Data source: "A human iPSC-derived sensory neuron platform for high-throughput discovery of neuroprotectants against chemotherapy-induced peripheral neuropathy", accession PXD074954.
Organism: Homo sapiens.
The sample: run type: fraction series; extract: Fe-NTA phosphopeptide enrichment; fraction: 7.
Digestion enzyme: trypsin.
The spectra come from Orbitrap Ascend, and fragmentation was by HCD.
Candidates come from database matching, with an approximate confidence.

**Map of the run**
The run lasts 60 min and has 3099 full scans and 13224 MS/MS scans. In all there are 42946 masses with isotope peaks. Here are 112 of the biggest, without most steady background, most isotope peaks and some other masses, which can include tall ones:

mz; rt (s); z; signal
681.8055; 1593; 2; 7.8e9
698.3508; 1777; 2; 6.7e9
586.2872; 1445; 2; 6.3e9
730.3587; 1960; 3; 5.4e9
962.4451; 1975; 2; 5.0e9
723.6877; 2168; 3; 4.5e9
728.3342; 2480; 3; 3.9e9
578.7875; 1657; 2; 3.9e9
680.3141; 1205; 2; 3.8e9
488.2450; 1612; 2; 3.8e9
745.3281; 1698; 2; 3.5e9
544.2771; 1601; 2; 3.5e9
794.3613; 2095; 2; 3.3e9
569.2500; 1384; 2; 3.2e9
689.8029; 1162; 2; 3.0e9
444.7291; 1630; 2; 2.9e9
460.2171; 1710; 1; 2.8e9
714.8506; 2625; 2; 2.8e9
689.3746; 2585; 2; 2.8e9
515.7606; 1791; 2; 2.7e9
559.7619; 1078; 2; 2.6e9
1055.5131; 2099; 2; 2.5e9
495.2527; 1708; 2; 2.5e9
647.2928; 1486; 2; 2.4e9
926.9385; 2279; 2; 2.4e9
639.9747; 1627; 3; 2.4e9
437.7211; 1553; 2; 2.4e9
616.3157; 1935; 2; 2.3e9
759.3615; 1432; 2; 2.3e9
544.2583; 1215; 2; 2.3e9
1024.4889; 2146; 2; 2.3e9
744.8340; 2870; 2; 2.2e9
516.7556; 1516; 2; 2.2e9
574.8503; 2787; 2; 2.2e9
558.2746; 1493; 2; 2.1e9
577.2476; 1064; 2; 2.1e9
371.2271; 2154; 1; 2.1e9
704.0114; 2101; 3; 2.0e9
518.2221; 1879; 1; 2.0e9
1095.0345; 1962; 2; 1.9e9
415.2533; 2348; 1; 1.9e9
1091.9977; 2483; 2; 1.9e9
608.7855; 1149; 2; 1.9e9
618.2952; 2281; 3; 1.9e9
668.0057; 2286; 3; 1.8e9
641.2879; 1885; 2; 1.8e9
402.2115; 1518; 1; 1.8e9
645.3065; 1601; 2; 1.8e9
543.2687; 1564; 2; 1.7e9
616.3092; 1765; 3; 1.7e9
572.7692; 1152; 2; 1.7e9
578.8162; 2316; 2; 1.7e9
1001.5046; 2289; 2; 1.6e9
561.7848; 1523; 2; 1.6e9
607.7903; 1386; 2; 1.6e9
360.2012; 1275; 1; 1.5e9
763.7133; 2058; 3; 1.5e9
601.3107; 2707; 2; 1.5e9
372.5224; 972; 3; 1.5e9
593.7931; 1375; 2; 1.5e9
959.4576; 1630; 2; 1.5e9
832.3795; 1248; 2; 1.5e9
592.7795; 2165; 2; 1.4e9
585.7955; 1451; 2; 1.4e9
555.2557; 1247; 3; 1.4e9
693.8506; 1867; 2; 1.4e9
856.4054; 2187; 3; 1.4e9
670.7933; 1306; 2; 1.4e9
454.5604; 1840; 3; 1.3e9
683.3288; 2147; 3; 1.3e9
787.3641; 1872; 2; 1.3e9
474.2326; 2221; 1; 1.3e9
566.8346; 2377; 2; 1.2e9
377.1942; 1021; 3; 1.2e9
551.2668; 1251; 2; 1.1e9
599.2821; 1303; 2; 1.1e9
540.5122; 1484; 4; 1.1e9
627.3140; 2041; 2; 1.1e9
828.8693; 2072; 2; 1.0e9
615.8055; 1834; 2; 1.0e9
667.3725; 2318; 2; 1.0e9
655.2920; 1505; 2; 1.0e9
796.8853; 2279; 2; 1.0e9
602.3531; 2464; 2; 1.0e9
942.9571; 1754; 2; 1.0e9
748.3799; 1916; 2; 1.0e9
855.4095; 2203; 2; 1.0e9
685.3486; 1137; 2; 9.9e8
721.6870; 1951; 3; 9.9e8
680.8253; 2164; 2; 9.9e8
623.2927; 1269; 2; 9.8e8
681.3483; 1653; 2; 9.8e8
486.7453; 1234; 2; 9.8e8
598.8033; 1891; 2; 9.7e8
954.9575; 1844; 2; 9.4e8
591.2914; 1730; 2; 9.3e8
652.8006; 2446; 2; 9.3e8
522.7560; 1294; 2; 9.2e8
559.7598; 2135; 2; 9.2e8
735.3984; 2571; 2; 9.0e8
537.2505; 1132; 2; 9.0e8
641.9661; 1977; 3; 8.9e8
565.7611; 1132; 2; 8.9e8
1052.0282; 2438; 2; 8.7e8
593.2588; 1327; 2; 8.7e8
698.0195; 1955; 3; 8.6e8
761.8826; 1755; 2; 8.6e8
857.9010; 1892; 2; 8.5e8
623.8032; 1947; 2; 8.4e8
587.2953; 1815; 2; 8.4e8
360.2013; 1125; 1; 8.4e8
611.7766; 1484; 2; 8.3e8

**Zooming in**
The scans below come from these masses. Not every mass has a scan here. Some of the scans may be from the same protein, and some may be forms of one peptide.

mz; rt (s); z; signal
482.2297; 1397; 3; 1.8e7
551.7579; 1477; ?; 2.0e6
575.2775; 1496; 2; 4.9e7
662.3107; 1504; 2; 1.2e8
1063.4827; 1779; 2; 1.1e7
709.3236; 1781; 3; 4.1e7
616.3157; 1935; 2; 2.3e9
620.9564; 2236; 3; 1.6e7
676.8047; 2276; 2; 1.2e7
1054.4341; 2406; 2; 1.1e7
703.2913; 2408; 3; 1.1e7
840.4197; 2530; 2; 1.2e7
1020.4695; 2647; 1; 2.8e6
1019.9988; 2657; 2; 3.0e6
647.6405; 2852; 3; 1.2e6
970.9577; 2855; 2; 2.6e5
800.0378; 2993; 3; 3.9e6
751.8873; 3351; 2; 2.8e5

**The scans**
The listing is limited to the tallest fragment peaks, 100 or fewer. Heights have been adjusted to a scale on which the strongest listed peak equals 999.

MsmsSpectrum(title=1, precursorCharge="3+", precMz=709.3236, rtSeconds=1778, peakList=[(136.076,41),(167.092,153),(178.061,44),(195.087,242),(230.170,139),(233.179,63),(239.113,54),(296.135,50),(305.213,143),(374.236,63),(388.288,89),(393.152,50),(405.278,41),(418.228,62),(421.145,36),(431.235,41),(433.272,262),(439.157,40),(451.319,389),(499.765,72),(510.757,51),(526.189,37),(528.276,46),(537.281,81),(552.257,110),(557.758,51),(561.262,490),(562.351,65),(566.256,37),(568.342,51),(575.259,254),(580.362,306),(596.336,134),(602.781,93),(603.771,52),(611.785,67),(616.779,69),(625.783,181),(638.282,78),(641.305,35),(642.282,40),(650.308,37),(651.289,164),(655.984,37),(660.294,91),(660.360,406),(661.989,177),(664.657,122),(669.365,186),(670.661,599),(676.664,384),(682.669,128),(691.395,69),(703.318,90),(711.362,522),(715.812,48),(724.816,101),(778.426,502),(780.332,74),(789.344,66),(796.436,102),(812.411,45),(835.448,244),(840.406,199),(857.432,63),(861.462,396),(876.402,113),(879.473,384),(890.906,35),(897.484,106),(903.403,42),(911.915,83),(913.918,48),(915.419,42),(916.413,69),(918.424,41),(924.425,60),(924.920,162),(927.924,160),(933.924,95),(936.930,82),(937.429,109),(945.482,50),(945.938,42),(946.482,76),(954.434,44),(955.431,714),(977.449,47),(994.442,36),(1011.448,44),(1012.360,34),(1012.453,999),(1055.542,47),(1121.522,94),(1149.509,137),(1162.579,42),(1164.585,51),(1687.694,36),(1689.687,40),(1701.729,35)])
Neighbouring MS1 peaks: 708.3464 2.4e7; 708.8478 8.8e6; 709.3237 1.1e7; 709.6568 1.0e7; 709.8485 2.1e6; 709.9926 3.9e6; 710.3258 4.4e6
Ions assigned: imm Y (136.076), internal GH-CO (167.092), internal GH (195.087), internal HT (239.113), internal GHT (296.135), tag ion (305.213), a1 (405.278), b1 (433.272), internal EDGH (439.157), y1 (451.319), y7-H3PO4 2+ (537.281), y6 2+ (557.758), y2-H2O (562.351), b7-H2O 2+ (566.256), a2 (568.342), b7 2+ (575.259), y2 (580.362), b2 (596.336), b8-H2O 2+ (616.779), b8 2+ (625.783), b9-H3PO4 2+ (660.294), p-H3PO4 3+ (676.664), y3-H2O (691.395), p-H2O 3+ (703.318), b3 (711.362), b10-H3PO4 2+ (724.816), y4-H3PO4 (778.426), a4 (812.411), b4 (840.406), y4 (876.402), y5-H3PO4 (879.473), b5-H2O (937.429), b5 (955.431), y5 (977.449), b6-H2O (994.442), b6 (1012.453), a7 (1121.522), b7 (1149.509)
ID: (+304.21)-QYDEDGHTS(+79.97)EEK(+304.21) - 98%
From: Kinesin light chain 4 (KLC4, Q9NSK0)

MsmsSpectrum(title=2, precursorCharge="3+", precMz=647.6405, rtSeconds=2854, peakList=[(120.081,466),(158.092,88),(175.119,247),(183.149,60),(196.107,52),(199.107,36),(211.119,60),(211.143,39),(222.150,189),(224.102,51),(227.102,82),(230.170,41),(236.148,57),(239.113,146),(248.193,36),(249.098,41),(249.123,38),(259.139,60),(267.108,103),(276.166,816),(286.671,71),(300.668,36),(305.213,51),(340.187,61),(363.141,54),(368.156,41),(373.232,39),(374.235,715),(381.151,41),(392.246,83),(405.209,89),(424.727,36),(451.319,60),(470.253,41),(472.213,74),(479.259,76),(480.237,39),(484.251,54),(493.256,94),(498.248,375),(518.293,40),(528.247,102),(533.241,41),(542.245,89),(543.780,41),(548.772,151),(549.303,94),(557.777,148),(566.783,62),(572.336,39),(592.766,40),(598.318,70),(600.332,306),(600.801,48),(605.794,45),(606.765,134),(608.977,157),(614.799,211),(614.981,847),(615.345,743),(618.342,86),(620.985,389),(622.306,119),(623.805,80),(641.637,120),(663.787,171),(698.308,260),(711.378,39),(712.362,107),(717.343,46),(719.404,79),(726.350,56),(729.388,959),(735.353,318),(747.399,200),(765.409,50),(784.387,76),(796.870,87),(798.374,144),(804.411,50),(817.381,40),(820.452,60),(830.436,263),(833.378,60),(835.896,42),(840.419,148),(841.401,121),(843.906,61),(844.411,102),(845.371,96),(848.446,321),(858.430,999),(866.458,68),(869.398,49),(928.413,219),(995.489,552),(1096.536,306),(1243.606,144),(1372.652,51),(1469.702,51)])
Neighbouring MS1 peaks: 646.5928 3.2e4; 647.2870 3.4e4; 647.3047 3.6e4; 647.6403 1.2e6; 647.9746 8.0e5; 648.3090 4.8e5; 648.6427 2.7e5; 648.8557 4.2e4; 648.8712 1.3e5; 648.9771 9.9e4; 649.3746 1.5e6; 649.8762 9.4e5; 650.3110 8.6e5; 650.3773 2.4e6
Ions assigned: imm F (120.081), y1-NH3 (158.092), y1 (175.119), internal PL-CO (183.149), internal PE-CO (199.107), internal TH-CO (211.119), internal PL (211.143), internal PE (227.102), internal TH (239.113), internal HE-H2O (249.098), internal FT (249.123), y2-NH3 (259.139), internal HE (267.108), y2 (276.166), tag ion (305.213), internal PLE (340.187), internal HEN-H2O (363.141), internal THE (368.156), internal HEN (381.151), y3 (405.209), b1 (472.213), b6-H3PO4 2+ (493.256), y8 2+ (498.248), y4 (518.293), b6-H2O 2+ (533.241), b6 2+ (542.245), y9 2+ (548.772), b7-H3PO4 2+ (557.777), y5-NH3 (598.318), b3-H3PO4 (600.332), b7 2+ (606.765), b8-H3PO4 2+ (614.799), p-H3PO4 3+ (614.981), y5 (615.345), y10 2+ (622.306), p-H2O 3+ (641.637), b8 2+ (663.787), b3 (698.308), y6-H2O (711.378), y6-NH3 (712.362), y12-H2O 2+ (726.350), y6 (729.388), y12 2+ (735.353), b4-H3PO4 (747.399), b11-H3PO4 2+ (784.387), a4 (817.381), b11 2+ (833.378), y7-H2O (840.419), y7-NH3 (841.401), b4 (845.371), b5-H3PO4 (848.446), y7 (858.430), b5-H2O (928.413), y8 (995.489), y9 (1096.536), y10 (1243.606), y11 (1372.652), y12 (1469.702)
ID: (+304.21)-S(+79.97)PEFTHENPLETR - 99%
From: Sodium/potassium-transporting ATPase subunit alpha-2 (ATP1A2, P50993)

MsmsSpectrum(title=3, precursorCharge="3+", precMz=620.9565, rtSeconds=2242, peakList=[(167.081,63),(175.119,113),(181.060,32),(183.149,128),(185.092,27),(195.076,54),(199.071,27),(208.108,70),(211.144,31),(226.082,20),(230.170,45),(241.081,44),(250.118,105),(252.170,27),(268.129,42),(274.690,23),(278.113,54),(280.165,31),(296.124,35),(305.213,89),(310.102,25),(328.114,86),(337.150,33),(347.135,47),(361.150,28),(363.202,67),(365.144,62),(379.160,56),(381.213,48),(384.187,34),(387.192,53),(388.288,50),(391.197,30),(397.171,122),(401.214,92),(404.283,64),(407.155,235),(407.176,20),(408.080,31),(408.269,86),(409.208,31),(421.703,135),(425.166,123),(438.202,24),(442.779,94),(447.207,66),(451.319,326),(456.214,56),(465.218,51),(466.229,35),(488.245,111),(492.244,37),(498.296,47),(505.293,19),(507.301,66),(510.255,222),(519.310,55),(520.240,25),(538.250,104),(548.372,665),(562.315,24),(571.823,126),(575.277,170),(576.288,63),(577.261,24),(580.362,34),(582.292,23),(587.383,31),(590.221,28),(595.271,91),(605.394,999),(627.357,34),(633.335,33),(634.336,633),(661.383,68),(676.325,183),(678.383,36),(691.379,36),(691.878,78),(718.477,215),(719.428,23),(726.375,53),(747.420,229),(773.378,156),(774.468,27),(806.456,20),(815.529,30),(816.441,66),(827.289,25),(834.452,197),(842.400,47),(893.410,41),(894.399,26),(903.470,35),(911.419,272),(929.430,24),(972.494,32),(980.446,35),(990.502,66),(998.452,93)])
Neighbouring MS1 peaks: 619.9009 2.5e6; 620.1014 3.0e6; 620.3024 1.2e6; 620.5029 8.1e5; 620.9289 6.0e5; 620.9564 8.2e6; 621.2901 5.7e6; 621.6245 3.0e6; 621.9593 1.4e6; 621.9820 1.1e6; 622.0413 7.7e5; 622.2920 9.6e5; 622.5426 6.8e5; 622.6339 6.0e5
Ions assigned: y1 (175.119), tag ion (305.213), y3-NH3 (384.187), y7 2+ (387.192), y3 (401.214), b1 (404.283), y8-H3PO4 2+ (421.703), y9-H3PO4 2+ (465.218), y4 (488.245), b2 (519.310), y5 (575.277), b3 (634.336), y6 (676.325), a4 (719.428), b4 (747.420), y7 (773.378), a5 (806.456), b5-H2O (816.441), b5 (834.452), y8-H3PO4 (842.400), b6-H2O (903.470), y9-H3PO4 (929.430), b7-H3PO4 (990.502)
ID: (+304.21)-VDDLSSS(+79.97)PTSSPER - 98%
From: DDB1- and CUL4-associated factor 5 (DCAF5, Q96JK2)

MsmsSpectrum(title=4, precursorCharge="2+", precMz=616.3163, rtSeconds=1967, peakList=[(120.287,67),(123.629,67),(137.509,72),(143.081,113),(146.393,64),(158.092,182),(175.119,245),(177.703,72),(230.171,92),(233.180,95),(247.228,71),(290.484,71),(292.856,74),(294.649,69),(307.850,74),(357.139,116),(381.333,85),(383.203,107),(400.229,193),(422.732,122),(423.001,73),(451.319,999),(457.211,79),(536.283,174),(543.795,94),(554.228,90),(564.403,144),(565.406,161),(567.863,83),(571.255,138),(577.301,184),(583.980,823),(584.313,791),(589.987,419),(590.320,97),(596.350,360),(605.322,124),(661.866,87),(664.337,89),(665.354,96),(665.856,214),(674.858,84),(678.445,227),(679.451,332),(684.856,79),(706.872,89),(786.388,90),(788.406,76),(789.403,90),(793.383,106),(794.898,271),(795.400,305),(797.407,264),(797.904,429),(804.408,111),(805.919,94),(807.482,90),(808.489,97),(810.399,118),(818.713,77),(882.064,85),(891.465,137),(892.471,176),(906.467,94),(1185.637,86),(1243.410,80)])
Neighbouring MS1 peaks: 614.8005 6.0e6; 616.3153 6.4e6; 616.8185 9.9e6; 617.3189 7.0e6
Ions assigned: none made
ID: unassigned

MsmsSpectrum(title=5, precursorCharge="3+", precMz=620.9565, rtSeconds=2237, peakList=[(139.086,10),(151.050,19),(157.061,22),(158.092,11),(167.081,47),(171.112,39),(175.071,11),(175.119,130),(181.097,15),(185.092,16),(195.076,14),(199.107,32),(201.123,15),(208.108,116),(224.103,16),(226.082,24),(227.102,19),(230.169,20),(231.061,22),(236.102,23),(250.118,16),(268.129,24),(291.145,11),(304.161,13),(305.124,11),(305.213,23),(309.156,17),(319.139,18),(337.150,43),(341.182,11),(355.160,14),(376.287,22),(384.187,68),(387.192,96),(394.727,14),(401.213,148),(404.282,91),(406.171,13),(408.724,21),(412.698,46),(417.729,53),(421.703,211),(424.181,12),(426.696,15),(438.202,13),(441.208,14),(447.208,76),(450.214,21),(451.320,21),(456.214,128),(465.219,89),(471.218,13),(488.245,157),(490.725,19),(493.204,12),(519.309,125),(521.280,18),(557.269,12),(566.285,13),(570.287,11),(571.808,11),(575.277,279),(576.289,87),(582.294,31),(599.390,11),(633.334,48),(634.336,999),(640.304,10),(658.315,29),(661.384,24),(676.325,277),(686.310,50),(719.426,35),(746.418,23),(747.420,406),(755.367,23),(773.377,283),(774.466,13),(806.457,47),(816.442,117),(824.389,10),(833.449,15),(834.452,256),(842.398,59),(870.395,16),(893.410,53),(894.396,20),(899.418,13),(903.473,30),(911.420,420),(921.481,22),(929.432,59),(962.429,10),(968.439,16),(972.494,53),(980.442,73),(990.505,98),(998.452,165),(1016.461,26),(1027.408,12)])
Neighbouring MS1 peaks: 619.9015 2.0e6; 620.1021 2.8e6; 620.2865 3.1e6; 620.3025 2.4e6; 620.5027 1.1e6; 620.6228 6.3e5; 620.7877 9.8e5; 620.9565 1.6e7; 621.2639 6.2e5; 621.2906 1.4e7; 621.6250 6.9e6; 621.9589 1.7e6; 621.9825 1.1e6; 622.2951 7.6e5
The same precursor as scan 3 and at about the same time. The peaks in common include scan 3's b5, y1, y3, y4, y5, y6, y7 and y7 2+.
Ions assigned: internal SS-H2O (157.061), y1-NH3 (158.092), internal SP-H2O (167.081), internal PT-CO (171.112), internal SS (175.071), y1 (175.119), internal PT-H2O (181.097), internal SP (185.092), internal PT (199.107), internal LS (201.123), internal PE (227.102), internal DD (231.061), y2 (304.161), tag ion (305.213), a1 (376.287), y3-NH3 (384.187), y7 2+ (387.192), y3 (401.213), b1 (404.282), y8-H3PO4 2+ (421.703), y9-H3PO4 2+ (465.219), y4-NH3 (471.218), y4 (488.245), b2 (519.309), y5-H2O (557.269), y5 (575.277), b3 (634.336), y6-H2O (658.315), y6 (676.325), a4 (719.426), b4 (747.420), y7-H2O (755.367), y7 (773.377), a5 (806.457), b5-H2O (816.442), b5 (834.452), y8-H3PO4 (842.398), b6-H2O (903.473), b6 (921.481), y9-H3PO4 (929.432), b7-H3PO4 (990.505), y10-H3PO4 (1016.461), y9 (1027.408)
ID: (+304.21)-VDDLSSS(+79.97)PTSSPER - 99%
From: DDB1- and CUL4-associated factor 5 (DCAF5, Q96JK2)

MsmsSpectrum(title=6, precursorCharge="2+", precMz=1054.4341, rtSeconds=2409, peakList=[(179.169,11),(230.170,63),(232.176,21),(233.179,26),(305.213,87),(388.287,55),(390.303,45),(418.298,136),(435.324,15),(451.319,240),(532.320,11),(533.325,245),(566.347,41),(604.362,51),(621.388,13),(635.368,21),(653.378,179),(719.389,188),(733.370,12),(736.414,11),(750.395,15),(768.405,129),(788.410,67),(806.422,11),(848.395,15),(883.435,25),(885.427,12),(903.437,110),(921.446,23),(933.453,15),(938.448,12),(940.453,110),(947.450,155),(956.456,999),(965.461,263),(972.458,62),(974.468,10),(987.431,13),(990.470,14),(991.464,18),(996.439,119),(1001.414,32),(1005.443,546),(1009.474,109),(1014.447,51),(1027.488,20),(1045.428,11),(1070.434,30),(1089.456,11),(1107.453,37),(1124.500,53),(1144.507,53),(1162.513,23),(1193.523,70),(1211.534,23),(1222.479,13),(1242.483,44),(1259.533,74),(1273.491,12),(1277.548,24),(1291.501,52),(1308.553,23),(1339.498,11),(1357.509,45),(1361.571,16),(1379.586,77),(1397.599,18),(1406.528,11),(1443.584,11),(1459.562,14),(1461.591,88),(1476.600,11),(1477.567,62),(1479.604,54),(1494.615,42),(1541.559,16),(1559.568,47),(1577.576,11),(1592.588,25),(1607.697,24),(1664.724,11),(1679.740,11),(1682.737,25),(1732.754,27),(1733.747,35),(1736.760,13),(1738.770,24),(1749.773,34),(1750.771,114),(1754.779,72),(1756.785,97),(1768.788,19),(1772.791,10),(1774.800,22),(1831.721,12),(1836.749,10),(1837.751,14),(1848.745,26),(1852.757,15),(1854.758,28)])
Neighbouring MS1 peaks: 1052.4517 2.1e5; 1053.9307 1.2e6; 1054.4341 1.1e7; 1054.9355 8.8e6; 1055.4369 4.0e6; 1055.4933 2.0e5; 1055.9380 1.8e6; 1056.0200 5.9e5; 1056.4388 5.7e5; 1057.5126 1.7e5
Ions assigned: tag ion (305.213), a1 (390.303), b1 (418.298), y1 (451.319), b2 (533.325), y2 (566.347), b3 (604.362), y3-H2O (635.368), y3 (653.378), b4 (719.389), y4-H2O (750.395), y4 (768.405), b5-H3PO4 (788.410), y5 (883.435), b6-H3PO4 (903.437), y6 (940.453), b6 (1001.414), p-H3PO4 2+ (1005.443), y7-H3PO4 (1009.474), p-H2O 2+ (1045.428), b7-H3PO4 (1070.434), y7 (1107.453), y8-H3PO4 (1124.500), y8 (1222.479), b9-H3PO4 (1242.483), y9-H3PO4 (1291.501), b10-H3PO4 (1357.509), y10-H3PO4 (1406.528), y11-H3PO4 (1477.567), b12-H3PO4 (1559.568), y12-H3PO4 (1592.588)
ID: (+304.21)-LDADS(+79.97)DS(+79.97)GDDSDK(+304.21) - 99%
From: Isoform 3 of Kinesin-like protein KIF1B (KIF1B, O60333-3)

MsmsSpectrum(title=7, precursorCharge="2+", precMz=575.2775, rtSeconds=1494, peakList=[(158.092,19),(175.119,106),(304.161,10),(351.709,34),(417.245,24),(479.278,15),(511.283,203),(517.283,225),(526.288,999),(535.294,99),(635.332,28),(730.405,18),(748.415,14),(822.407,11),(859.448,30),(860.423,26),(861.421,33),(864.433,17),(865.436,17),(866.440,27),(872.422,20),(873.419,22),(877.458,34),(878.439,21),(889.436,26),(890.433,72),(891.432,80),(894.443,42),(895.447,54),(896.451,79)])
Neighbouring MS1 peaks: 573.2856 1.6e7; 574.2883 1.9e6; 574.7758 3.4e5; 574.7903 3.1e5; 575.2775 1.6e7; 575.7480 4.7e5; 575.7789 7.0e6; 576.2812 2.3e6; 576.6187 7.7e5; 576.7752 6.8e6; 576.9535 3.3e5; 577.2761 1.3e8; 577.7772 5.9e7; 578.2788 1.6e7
Ions assigned: y1-NH3 (158.092), y1 (175.119), y2 (304.161), y3 (417.245), b2 (479.278), p-H3PO4 2+ (526.288), b4-H3PO4 (635.332), b5-H3PO4 (748.415), b6-H3PO4 (877.458)
ID: (+304.21)-SSS(+79.97)SLER - 50%; alternatively (+304.21)-SSSS(+79.97)LER - 45%
Localization is not certain.
From: Sphingosine 1-phosphate receptor 2 (S1PR2, O95136)

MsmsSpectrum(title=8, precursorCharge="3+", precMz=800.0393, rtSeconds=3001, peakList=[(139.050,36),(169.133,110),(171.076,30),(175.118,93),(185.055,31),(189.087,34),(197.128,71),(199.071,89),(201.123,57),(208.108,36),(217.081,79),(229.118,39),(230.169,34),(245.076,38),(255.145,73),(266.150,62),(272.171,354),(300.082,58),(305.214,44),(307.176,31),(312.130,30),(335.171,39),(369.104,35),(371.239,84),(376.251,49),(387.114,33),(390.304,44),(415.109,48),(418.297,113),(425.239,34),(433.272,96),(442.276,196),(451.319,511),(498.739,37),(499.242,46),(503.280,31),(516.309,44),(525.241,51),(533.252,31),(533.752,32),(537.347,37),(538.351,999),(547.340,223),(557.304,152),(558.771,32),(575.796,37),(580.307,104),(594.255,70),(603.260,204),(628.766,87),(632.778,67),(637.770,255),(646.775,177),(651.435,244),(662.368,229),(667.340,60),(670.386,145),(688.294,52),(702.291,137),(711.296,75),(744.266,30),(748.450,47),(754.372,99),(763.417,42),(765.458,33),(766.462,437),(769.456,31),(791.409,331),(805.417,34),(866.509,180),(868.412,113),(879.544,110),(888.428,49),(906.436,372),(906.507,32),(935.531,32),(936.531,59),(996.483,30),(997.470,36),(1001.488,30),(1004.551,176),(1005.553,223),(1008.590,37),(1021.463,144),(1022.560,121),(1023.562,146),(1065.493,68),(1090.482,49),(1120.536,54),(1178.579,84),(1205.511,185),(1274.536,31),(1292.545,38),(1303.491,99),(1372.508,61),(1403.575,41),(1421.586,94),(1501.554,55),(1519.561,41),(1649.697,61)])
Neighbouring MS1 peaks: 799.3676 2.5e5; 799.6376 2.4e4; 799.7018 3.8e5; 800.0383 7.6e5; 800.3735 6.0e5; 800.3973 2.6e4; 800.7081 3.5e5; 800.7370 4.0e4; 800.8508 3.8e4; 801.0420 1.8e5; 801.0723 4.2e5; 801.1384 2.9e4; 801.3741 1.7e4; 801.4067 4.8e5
Ions assigned: internal SE-CO (189.087), internal SE-H2O (199.071), internal LS (201.123), internal SE (217.081), internal LD (229.118), internal ED (245.076), tag ion (305.214), a1 (390.304), b1 (418.297), y1 (451.319), y2 (538.351), b2 (547.340), y3 (651.435), b3 (662.368), y4-H2O (748.450), a4 (763.417), y4 (766.462), b4 (791.409), y5 (879.544), b5-H2O (888.428), b5 (906.436), y6 (1008.590), b6 (1021.463), b7-H3PO4 (1090.482), b8-H3PO4 (1205.511), b9-H3PO4 (1292.545), b8 (1303.491), b9-H2O (1372.508), b10-H3PO4 (1421.586), b10-H2O (1501.554), b10 (1519.561), b12-H3PO4 (1649.697)
ID: (+304.21)-LEDEDDS(+79.97)DSELDLSK(+304.21) - 99%
From: Chromodomain-helicase-DNA-binding protein 8 (CHD8, Q9HCK8)

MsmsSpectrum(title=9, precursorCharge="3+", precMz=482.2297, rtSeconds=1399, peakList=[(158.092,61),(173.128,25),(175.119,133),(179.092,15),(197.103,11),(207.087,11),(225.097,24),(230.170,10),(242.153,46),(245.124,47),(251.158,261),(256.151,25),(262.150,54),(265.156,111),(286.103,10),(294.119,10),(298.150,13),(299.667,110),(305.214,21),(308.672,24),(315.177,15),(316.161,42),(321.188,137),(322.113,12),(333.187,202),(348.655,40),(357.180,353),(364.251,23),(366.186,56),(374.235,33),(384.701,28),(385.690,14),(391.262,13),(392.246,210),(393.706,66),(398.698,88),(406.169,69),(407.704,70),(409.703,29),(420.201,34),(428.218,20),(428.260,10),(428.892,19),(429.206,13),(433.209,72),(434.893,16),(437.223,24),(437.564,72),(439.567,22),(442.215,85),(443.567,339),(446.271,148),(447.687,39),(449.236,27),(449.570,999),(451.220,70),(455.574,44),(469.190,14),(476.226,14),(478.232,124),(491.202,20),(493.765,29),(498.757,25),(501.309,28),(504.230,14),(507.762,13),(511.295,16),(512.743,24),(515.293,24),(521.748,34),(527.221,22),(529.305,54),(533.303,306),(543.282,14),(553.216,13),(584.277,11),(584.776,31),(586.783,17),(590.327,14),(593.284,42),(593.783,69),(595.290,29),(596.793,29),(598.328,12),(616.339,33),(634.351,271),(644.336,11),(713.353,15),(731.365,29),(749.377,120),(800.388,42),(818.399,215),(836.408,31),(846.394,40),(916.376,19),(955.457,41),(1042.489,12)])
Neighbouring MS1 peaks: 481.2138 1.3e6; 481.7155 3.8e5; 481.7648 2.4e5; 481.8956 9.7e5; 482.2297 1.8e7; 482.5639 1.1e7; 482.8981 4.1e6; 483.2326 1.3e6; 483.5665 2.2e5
Ions assigned: y1-NH3 (158.092), y1 (175.119), y2-NH3 (245.124), b2-H2O 2+ (256.151), y2 (262.150), b2 2+ (265.156), b3-H3PO4 2+ (299.667), tag ion (305.214), y6-H2O 2+ (308.672), y3-H2O (315.177), y3-NH3 (316.161), y3 (333.187), b3 2+ (348.655), b4-H3PO4 2+ (357.180), a1 (364.251), y7-H2O 2+ (366.186), b1 (392.246), b4 2+ (406.169), b5-H3PO4 2+ (407.704), y8-H3PO4 2+ (409.703), y4-H2O (428.260), y4 (446.271), b5-H2O 2+ (447.687), p-H3PO4 3+ (449.570), b6-H3PO4 2+ (451.220), p-H2O 3+ (476.226), y9-H3PO4 2+ (478.232), b6-H2O 2+ (491.202), a2 (501.309), b7-H3PO4 2+ (507.762), b2-H2O (511.295), y5-H2O (515.293), y9 2+ (527.221), b2 (529.305), y5 (533.303), b8-H3PO4 2+ (543.282), b3-H3PO4 (598.328), y6-H2O (616.339), y6 (634.351), b4-H3PO4 (713.353), y7-H2O (731.365), y7 (749.377), y8-H3PO4 (818.399), y8 (916.376), y9-H3PO4 (955.457)
ID: (+304.21)-SHS(+79.97)DTSIASR - 99%
From: Run domain Beclin-1-interacting and cysteine-rich domain-containing protein (RUBCN, Q92622)

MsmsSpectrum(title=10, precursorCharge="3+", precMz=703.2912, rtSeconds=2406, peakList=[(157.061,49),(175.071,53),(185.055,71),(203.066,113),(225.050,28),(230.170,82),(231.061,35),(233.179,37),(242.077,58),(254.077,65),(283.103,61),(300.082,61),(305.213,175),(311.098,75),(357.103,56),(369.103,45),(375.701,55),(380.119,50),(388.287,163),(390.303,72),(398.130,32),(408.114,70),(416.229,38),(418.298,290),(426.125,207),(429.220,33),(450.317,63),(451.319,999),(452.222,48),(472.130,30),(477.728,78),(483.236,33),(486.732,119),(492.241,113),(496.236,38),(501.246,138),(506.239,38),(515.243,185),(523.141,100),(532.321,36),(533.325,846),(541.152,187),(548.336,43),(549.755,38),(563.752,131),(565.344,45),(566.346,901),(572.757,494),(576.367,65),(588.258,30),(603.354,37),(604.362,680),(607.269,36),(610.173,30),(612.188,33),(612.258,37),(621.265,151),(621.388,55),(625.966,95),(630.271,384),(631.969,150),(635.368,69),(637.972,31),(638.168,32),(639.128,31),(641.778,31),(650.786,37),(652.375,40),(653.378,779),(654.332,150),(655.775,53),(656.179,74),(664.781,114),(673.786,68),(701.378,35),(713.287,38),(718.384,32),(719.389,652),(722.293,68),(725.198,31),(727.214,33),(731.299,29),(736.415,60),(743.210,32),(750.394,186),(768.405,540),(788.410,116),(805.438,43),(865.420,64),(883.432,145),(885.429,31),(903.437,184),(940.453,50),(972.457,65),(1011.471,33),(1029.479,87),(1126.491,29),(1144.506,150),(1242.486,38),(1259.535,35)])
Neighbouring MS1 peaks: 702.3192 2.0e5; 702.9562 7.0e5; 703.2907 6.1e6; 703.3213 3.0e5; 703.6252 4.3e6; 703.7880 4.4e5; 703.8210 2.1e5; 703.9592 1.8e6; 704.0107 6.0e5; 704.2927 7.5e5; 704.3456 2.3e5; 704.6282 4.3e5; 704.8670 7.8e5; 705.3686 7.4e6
The same neutral mass as scan 6, at another charge and at about the same time. Shared peaks include that scan's b3, b4, y1, y2, y3, y4, y5 and y6.
Ions assigned: internal DS-CO (175.071), internal DS-H2O (185.055), internal DS (203.066), internal DD (231.061), tag ion (305.213), y4-H2O 2+ (375.701), a1 (390.303), b1 (418.298), y1 (451.319), b2 (533.325), y2-H2O (548.336), y2 (566.346), a3 (576.367), b3 (604.362), y3-H2O (635.368), y3 (653.378), b4-H2O (701.378), b4 (719.389), y4-H2O (750.394), y4 (768.405), b5-H3PO4 (788.410), y5-H2O (865.420), y5 (883.432), b6-H3PO4 (903.437), y6 (940.453), b9-H3PO4 (1242.486)
ID: (+304.21)-LDADS(+79.97)DS(+79.97)GDDSDK(+304.21) - 99%
From: Isoform 3 of Kinesin-like protein KIF1B (KIF1B, O60333-3)

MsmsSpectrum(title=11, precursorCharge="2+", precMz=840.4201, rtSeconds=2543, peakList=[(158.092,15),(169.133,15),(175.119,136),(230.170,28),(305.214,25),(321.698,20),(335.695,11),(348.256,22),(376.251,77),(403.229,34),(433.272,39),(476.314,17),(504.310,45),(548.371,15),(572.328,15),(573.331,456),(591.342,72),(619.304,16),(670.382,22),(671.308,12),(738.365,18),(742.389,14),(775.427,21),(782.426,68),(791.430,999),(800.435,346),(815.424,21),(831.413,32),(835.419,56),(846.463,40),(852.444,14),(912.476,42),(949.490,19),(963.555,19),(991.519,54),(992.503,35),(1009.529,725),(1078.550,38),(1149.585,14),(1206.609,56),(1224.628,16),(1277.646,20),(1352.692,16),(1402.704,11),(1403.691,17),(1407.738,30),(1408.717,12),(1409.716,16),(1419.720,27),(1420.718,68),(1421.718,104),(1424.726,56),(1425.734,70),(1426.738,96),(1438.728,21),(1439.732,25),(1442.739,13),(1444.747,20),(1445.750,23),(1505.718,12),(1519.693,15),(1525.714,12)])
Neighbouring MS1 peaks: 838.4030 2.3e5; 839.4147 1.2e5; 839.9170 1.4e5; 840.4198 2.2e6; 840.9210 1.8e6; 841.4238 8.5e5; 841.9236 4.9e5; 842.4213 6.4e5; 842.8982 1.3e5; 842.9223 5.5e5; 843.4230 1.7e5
Ions assigned: y1-NH3 (158.092), y1 (175.119), tag ion (305.214), a1 (348.256), b1 (376.251), y3 (403.229), b2 (433.272), a3 (476.314), b3 (504.310), b4-H3PO4 (573.331), y5 (619.304), b5-H3PO4 (670.382), b4 (671.308), p-H3PO4 2+ (791.430), y7 (815.424), p-H2O 2+ (831.413), y8 (912.476), b8-H3PO4 (963.555), y9-H2O (991.519), y9-NH3 (992.503), y9 (1009.529), y10-H3PO4 (1078.550), y11-H3PO4 (1149.585), y12-H3PO4 (1206.609), b12-H3PO4 (1407.738), b12 (1505.718)
ID: (+304.21)-AGAS(+79.97)PPPVSELDR - 99%
From: Transmembrane protein 160 (TMEM160, Q9NX00)

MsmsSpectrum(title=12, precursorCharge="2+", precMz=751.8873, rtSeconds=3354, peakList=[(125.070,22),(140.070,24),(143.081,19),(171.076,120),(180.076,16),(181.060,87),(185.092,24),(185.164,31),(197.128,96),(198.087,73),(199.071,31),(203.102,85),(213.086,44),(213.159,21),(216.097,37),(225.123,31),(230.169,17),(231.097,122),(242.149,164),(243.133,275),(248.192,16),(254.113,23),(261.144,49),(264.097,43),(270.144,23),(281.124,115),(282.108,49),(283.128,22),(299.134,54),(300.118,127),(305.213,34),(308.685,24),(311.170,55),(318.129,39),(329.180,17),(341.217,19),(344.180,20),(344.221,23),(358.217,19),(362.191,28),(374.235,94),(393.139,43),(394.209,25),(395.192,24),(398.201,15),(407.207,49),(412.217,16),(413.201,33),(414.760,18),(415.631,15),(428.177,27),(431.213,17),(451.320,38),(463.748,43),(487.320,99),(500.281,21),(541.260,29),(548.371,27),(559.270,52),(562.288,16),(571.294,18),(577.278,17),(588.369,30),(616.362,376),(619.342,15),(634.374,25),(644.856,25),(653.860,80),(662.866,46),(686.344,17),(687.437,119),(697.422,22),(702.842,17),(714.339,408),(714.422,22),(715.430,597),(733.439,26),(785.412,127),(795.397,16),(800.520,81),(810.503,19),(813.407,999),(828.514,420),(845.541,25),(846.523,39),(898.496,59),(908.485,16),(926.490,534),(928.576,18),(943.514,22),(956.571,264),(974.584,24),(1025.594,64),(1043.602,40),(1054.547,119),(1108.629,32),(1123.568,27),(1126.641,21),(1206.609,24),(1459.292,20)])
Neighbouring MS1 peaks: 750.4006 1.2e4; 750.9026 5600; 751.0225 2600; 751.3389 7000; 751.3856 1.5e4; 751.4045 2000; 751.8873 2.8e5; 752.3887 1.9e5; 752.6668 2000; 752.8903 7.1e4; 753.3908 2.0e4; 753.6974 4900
Ions assigned: internal VI-CO (185.164), internal QS-H2O (198.087), internal TE-CO (203.102), internal TE-H2O (213.086), internal VI (213.159), internal QS (216.097), internal TE (231.097), internal IQ (242.149), y2-H2O (243.133), y2 (261.144), internal STE-H2O (300.118), tag ion (305.213), internal IQS-H2O (311.170), internal STE (318.129), internal IQS (329.180), internal VIQ (341.217), y3-H2O (344.180), y3 (362.191), y4-H2O (431.213), b2-H3PO4 (487.320), y5-H2O (559.270), y5 (577.278), b3-H3PO4 (616.362), a3 (686.344), b3 (714.339), b4-H3PO4 (715.430), a4 (785.412), b4-H2O (795.397), b4 (813.407), b5-H3PO4 (828.514), a5 (898.496), b5-H2O (908.485), b5 (926.490), b6-H3PO4 (956.571), b7-H3PO4 (1043.602), b6 (1054.547), b7-H2O (1123.568)
ID: (+304.21)-S(+79.97)LEVIQSTEL - 99%
From: Solute carrier family 2, facilitated glucose transporter member 11 (SLC2A11, Q9BYW1)

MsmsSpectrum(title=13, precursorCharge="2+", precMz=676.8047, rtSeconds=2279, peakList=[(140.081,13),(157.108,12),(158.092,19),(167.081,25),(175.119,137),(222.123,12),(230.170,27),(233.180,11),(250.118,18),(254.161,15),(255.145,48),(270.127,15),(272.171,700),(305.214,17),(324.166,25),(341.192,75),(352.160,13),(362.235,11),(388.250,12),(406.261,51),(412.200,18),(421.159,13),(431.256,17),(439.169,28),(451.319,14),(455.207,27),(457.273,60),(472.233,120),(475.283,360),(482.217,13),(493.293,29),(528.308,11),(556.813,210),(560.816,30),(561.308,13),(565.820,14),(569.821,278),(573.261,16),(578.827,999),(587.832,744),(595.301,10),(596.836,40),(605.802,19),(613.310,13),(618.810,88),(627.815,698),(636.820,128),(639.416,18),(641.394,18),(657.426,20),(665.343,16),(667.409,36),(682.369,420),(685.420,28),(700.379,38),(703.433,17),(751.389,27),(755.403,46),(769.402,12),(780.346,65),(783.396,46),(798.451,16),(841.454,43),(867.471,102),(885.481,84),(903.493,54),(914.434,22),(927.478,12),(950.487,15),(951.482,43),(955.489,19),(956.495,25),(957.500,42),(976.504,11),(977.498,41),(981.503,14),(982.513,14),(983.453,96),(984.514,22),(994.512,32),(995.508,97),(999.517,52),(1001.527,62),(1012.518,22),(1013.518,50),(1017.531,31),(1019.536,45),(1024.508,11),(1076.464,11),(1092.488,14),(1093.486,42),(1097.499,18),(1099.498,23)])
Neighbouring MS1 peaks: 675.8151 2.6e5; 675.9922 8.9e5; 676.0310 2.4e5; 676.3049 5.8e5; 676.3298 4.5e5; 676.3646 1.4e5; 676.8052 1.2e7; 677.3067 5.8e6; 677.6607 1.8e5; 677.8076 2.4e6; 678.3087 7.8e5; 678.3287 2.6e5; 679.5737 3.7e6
Ions assigned: y1-H2O (157.108), y1-NH3 (158.092), y1 (175.119), y2-H2O (254.161), y2-NH3 (255.145), y2 (272.171), tag ion (305.214), y3-H3PO4 (341.192), b1 (406.261), y3-H2O (421.159), y3 (439.169), y4-H3PO4 (472.233), b2-H3PO4 (475.283), b2 (573.261), p-H3PO4 2+ (627.815), y6-H3PO4 (682.369), b4-H3PO4 (685.420), a4 (755.403), y6 (780.346), b4 (783.396), b5 (914.434), b6-H3PO4 (983.453)
ID: (+304.21)-TS(+79.97)PIMS(+79.97)PR - 95%
From: Nuclear factor of activated T-cells, cytoplasmic 2 (NFATC2, Q13469)

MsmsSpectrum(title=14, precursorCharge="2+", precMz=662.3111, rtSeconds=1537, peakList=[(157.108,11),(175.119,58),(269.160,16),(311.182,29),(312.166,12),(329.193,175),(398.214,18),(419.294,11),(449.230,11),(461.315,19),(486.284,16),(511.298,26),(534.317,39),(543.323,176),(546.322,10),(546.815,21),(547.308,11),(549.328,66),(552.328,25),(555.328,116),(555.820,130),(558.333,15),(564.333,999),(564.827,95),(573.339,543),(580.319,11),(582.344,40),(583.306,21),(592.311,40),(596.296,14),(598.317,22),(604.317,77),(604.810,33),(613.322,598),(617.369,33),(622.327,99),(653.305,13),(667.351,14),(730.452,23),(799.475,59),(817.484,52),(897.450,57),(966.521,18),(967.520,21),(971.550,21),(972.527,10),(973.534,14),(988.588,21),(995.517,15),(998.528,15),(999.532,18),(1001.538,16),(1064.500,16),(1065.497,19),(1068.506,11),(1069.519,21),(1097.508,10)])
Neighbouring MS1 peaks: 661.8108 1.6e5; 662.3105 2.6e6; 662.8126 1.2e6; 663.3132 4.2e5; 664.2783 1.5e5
Ions assigned: y1-H2O (157.108), y1 (175.119), y3-H2O (311.182), y3-NH3 (312.166), y3 (329.193), y4-H3PO4 (398.214), b5-H3PO4 2+ (449.230), b1 (461.315), y5-H3PO4 (511.298), p-H3PO4 2+ (613.322), b3-H3PO4 (617.369), p-H2O 2+ (653.305), b4-H3PO4 (730.452), b5-H3PO4 (897.450)
ID: (+304.21)-RSS(+79.97)LS(+79.97)PGR - 50%; alternatively (+304.21)-RS(+79.97)SLS(+79.97)PGR - 50%
Localization is not certain.
From: Probable ATP-dependent RNA helicase DDX23 (DDX23, Q9BUQ8)

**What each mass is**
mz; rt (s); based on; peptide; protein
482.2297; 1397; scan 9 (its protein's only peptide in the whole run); (+304.21)-SHS(+79.97)DTSIASR; RUBCN (rests on one peptide)
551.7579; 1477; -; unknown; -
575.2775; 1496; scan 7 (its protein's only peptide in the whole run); (+304.21)-SSS(+79.97)SLER (site uncertain); S1PR2 (rests on one peptide)
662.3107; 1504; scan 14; (+304.21)-RSS(+79.97)LS(+79.97)PGR (site uncertain); DDX23
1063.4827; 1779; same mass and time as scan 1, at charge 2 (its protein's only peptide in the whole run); (+304.21)-QYDEDGHTS(+79.97)EEK(+304.21); KLC4 (rests on one peptide)
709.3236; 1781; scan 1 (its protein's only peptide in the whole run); (+304.21)-QYDEDGHTS(+79.97)EEK(+304.21); KLC4 (rests on one peptide)
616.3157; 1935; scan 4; unknown; -
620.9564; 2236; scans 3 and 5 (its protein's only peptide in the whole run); (+304.21)-VDDLSSS(+79.97)PTSSPER; DCAF5 (rests on one peptide)
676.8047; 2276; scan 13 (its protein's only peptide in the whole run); (+304.21)-TS(+79.97)PIMS(+79.97)PR; NFATC2 (rests on one peptide)
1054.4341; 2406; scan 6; (+304.21)-LDADS(+79.97)DS(+79.97)GDDSDK(+304.21); KIF1B
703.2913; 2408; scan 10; (+304.21)-LDADS(+79.97)DS(+79.97)GDDSDK(+304.21); KIF1B
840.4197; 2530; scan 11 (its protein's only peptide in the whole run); (+304.21)-AGAS(+79.97)PPPVSELDR; TMEM160 (rests on one peptide)
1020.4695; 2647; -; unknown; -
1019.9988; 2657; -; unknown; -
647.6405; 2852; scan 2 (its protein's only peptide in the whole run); (+304.21)-S(+79.97)PEFTHENPLETR; ATP1A2 (rests on one peptide)
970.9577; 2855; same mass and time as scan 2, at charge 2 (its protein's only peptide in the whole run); (+304.21)-S(+79.97)PEFTHENPLETR; ATP1A2 (rests on one peptide)
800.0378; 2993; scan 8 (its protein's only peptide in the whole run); (+304.21)-LEDEDDS(+79.97)DSELDLSK(+304.21); CHD8 (rests on one peptide)
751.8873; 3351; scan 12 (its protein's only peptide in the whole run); (+304.21)-S(+79.97)LEVIQSTEL; SLC2A11 (rests on one peptide)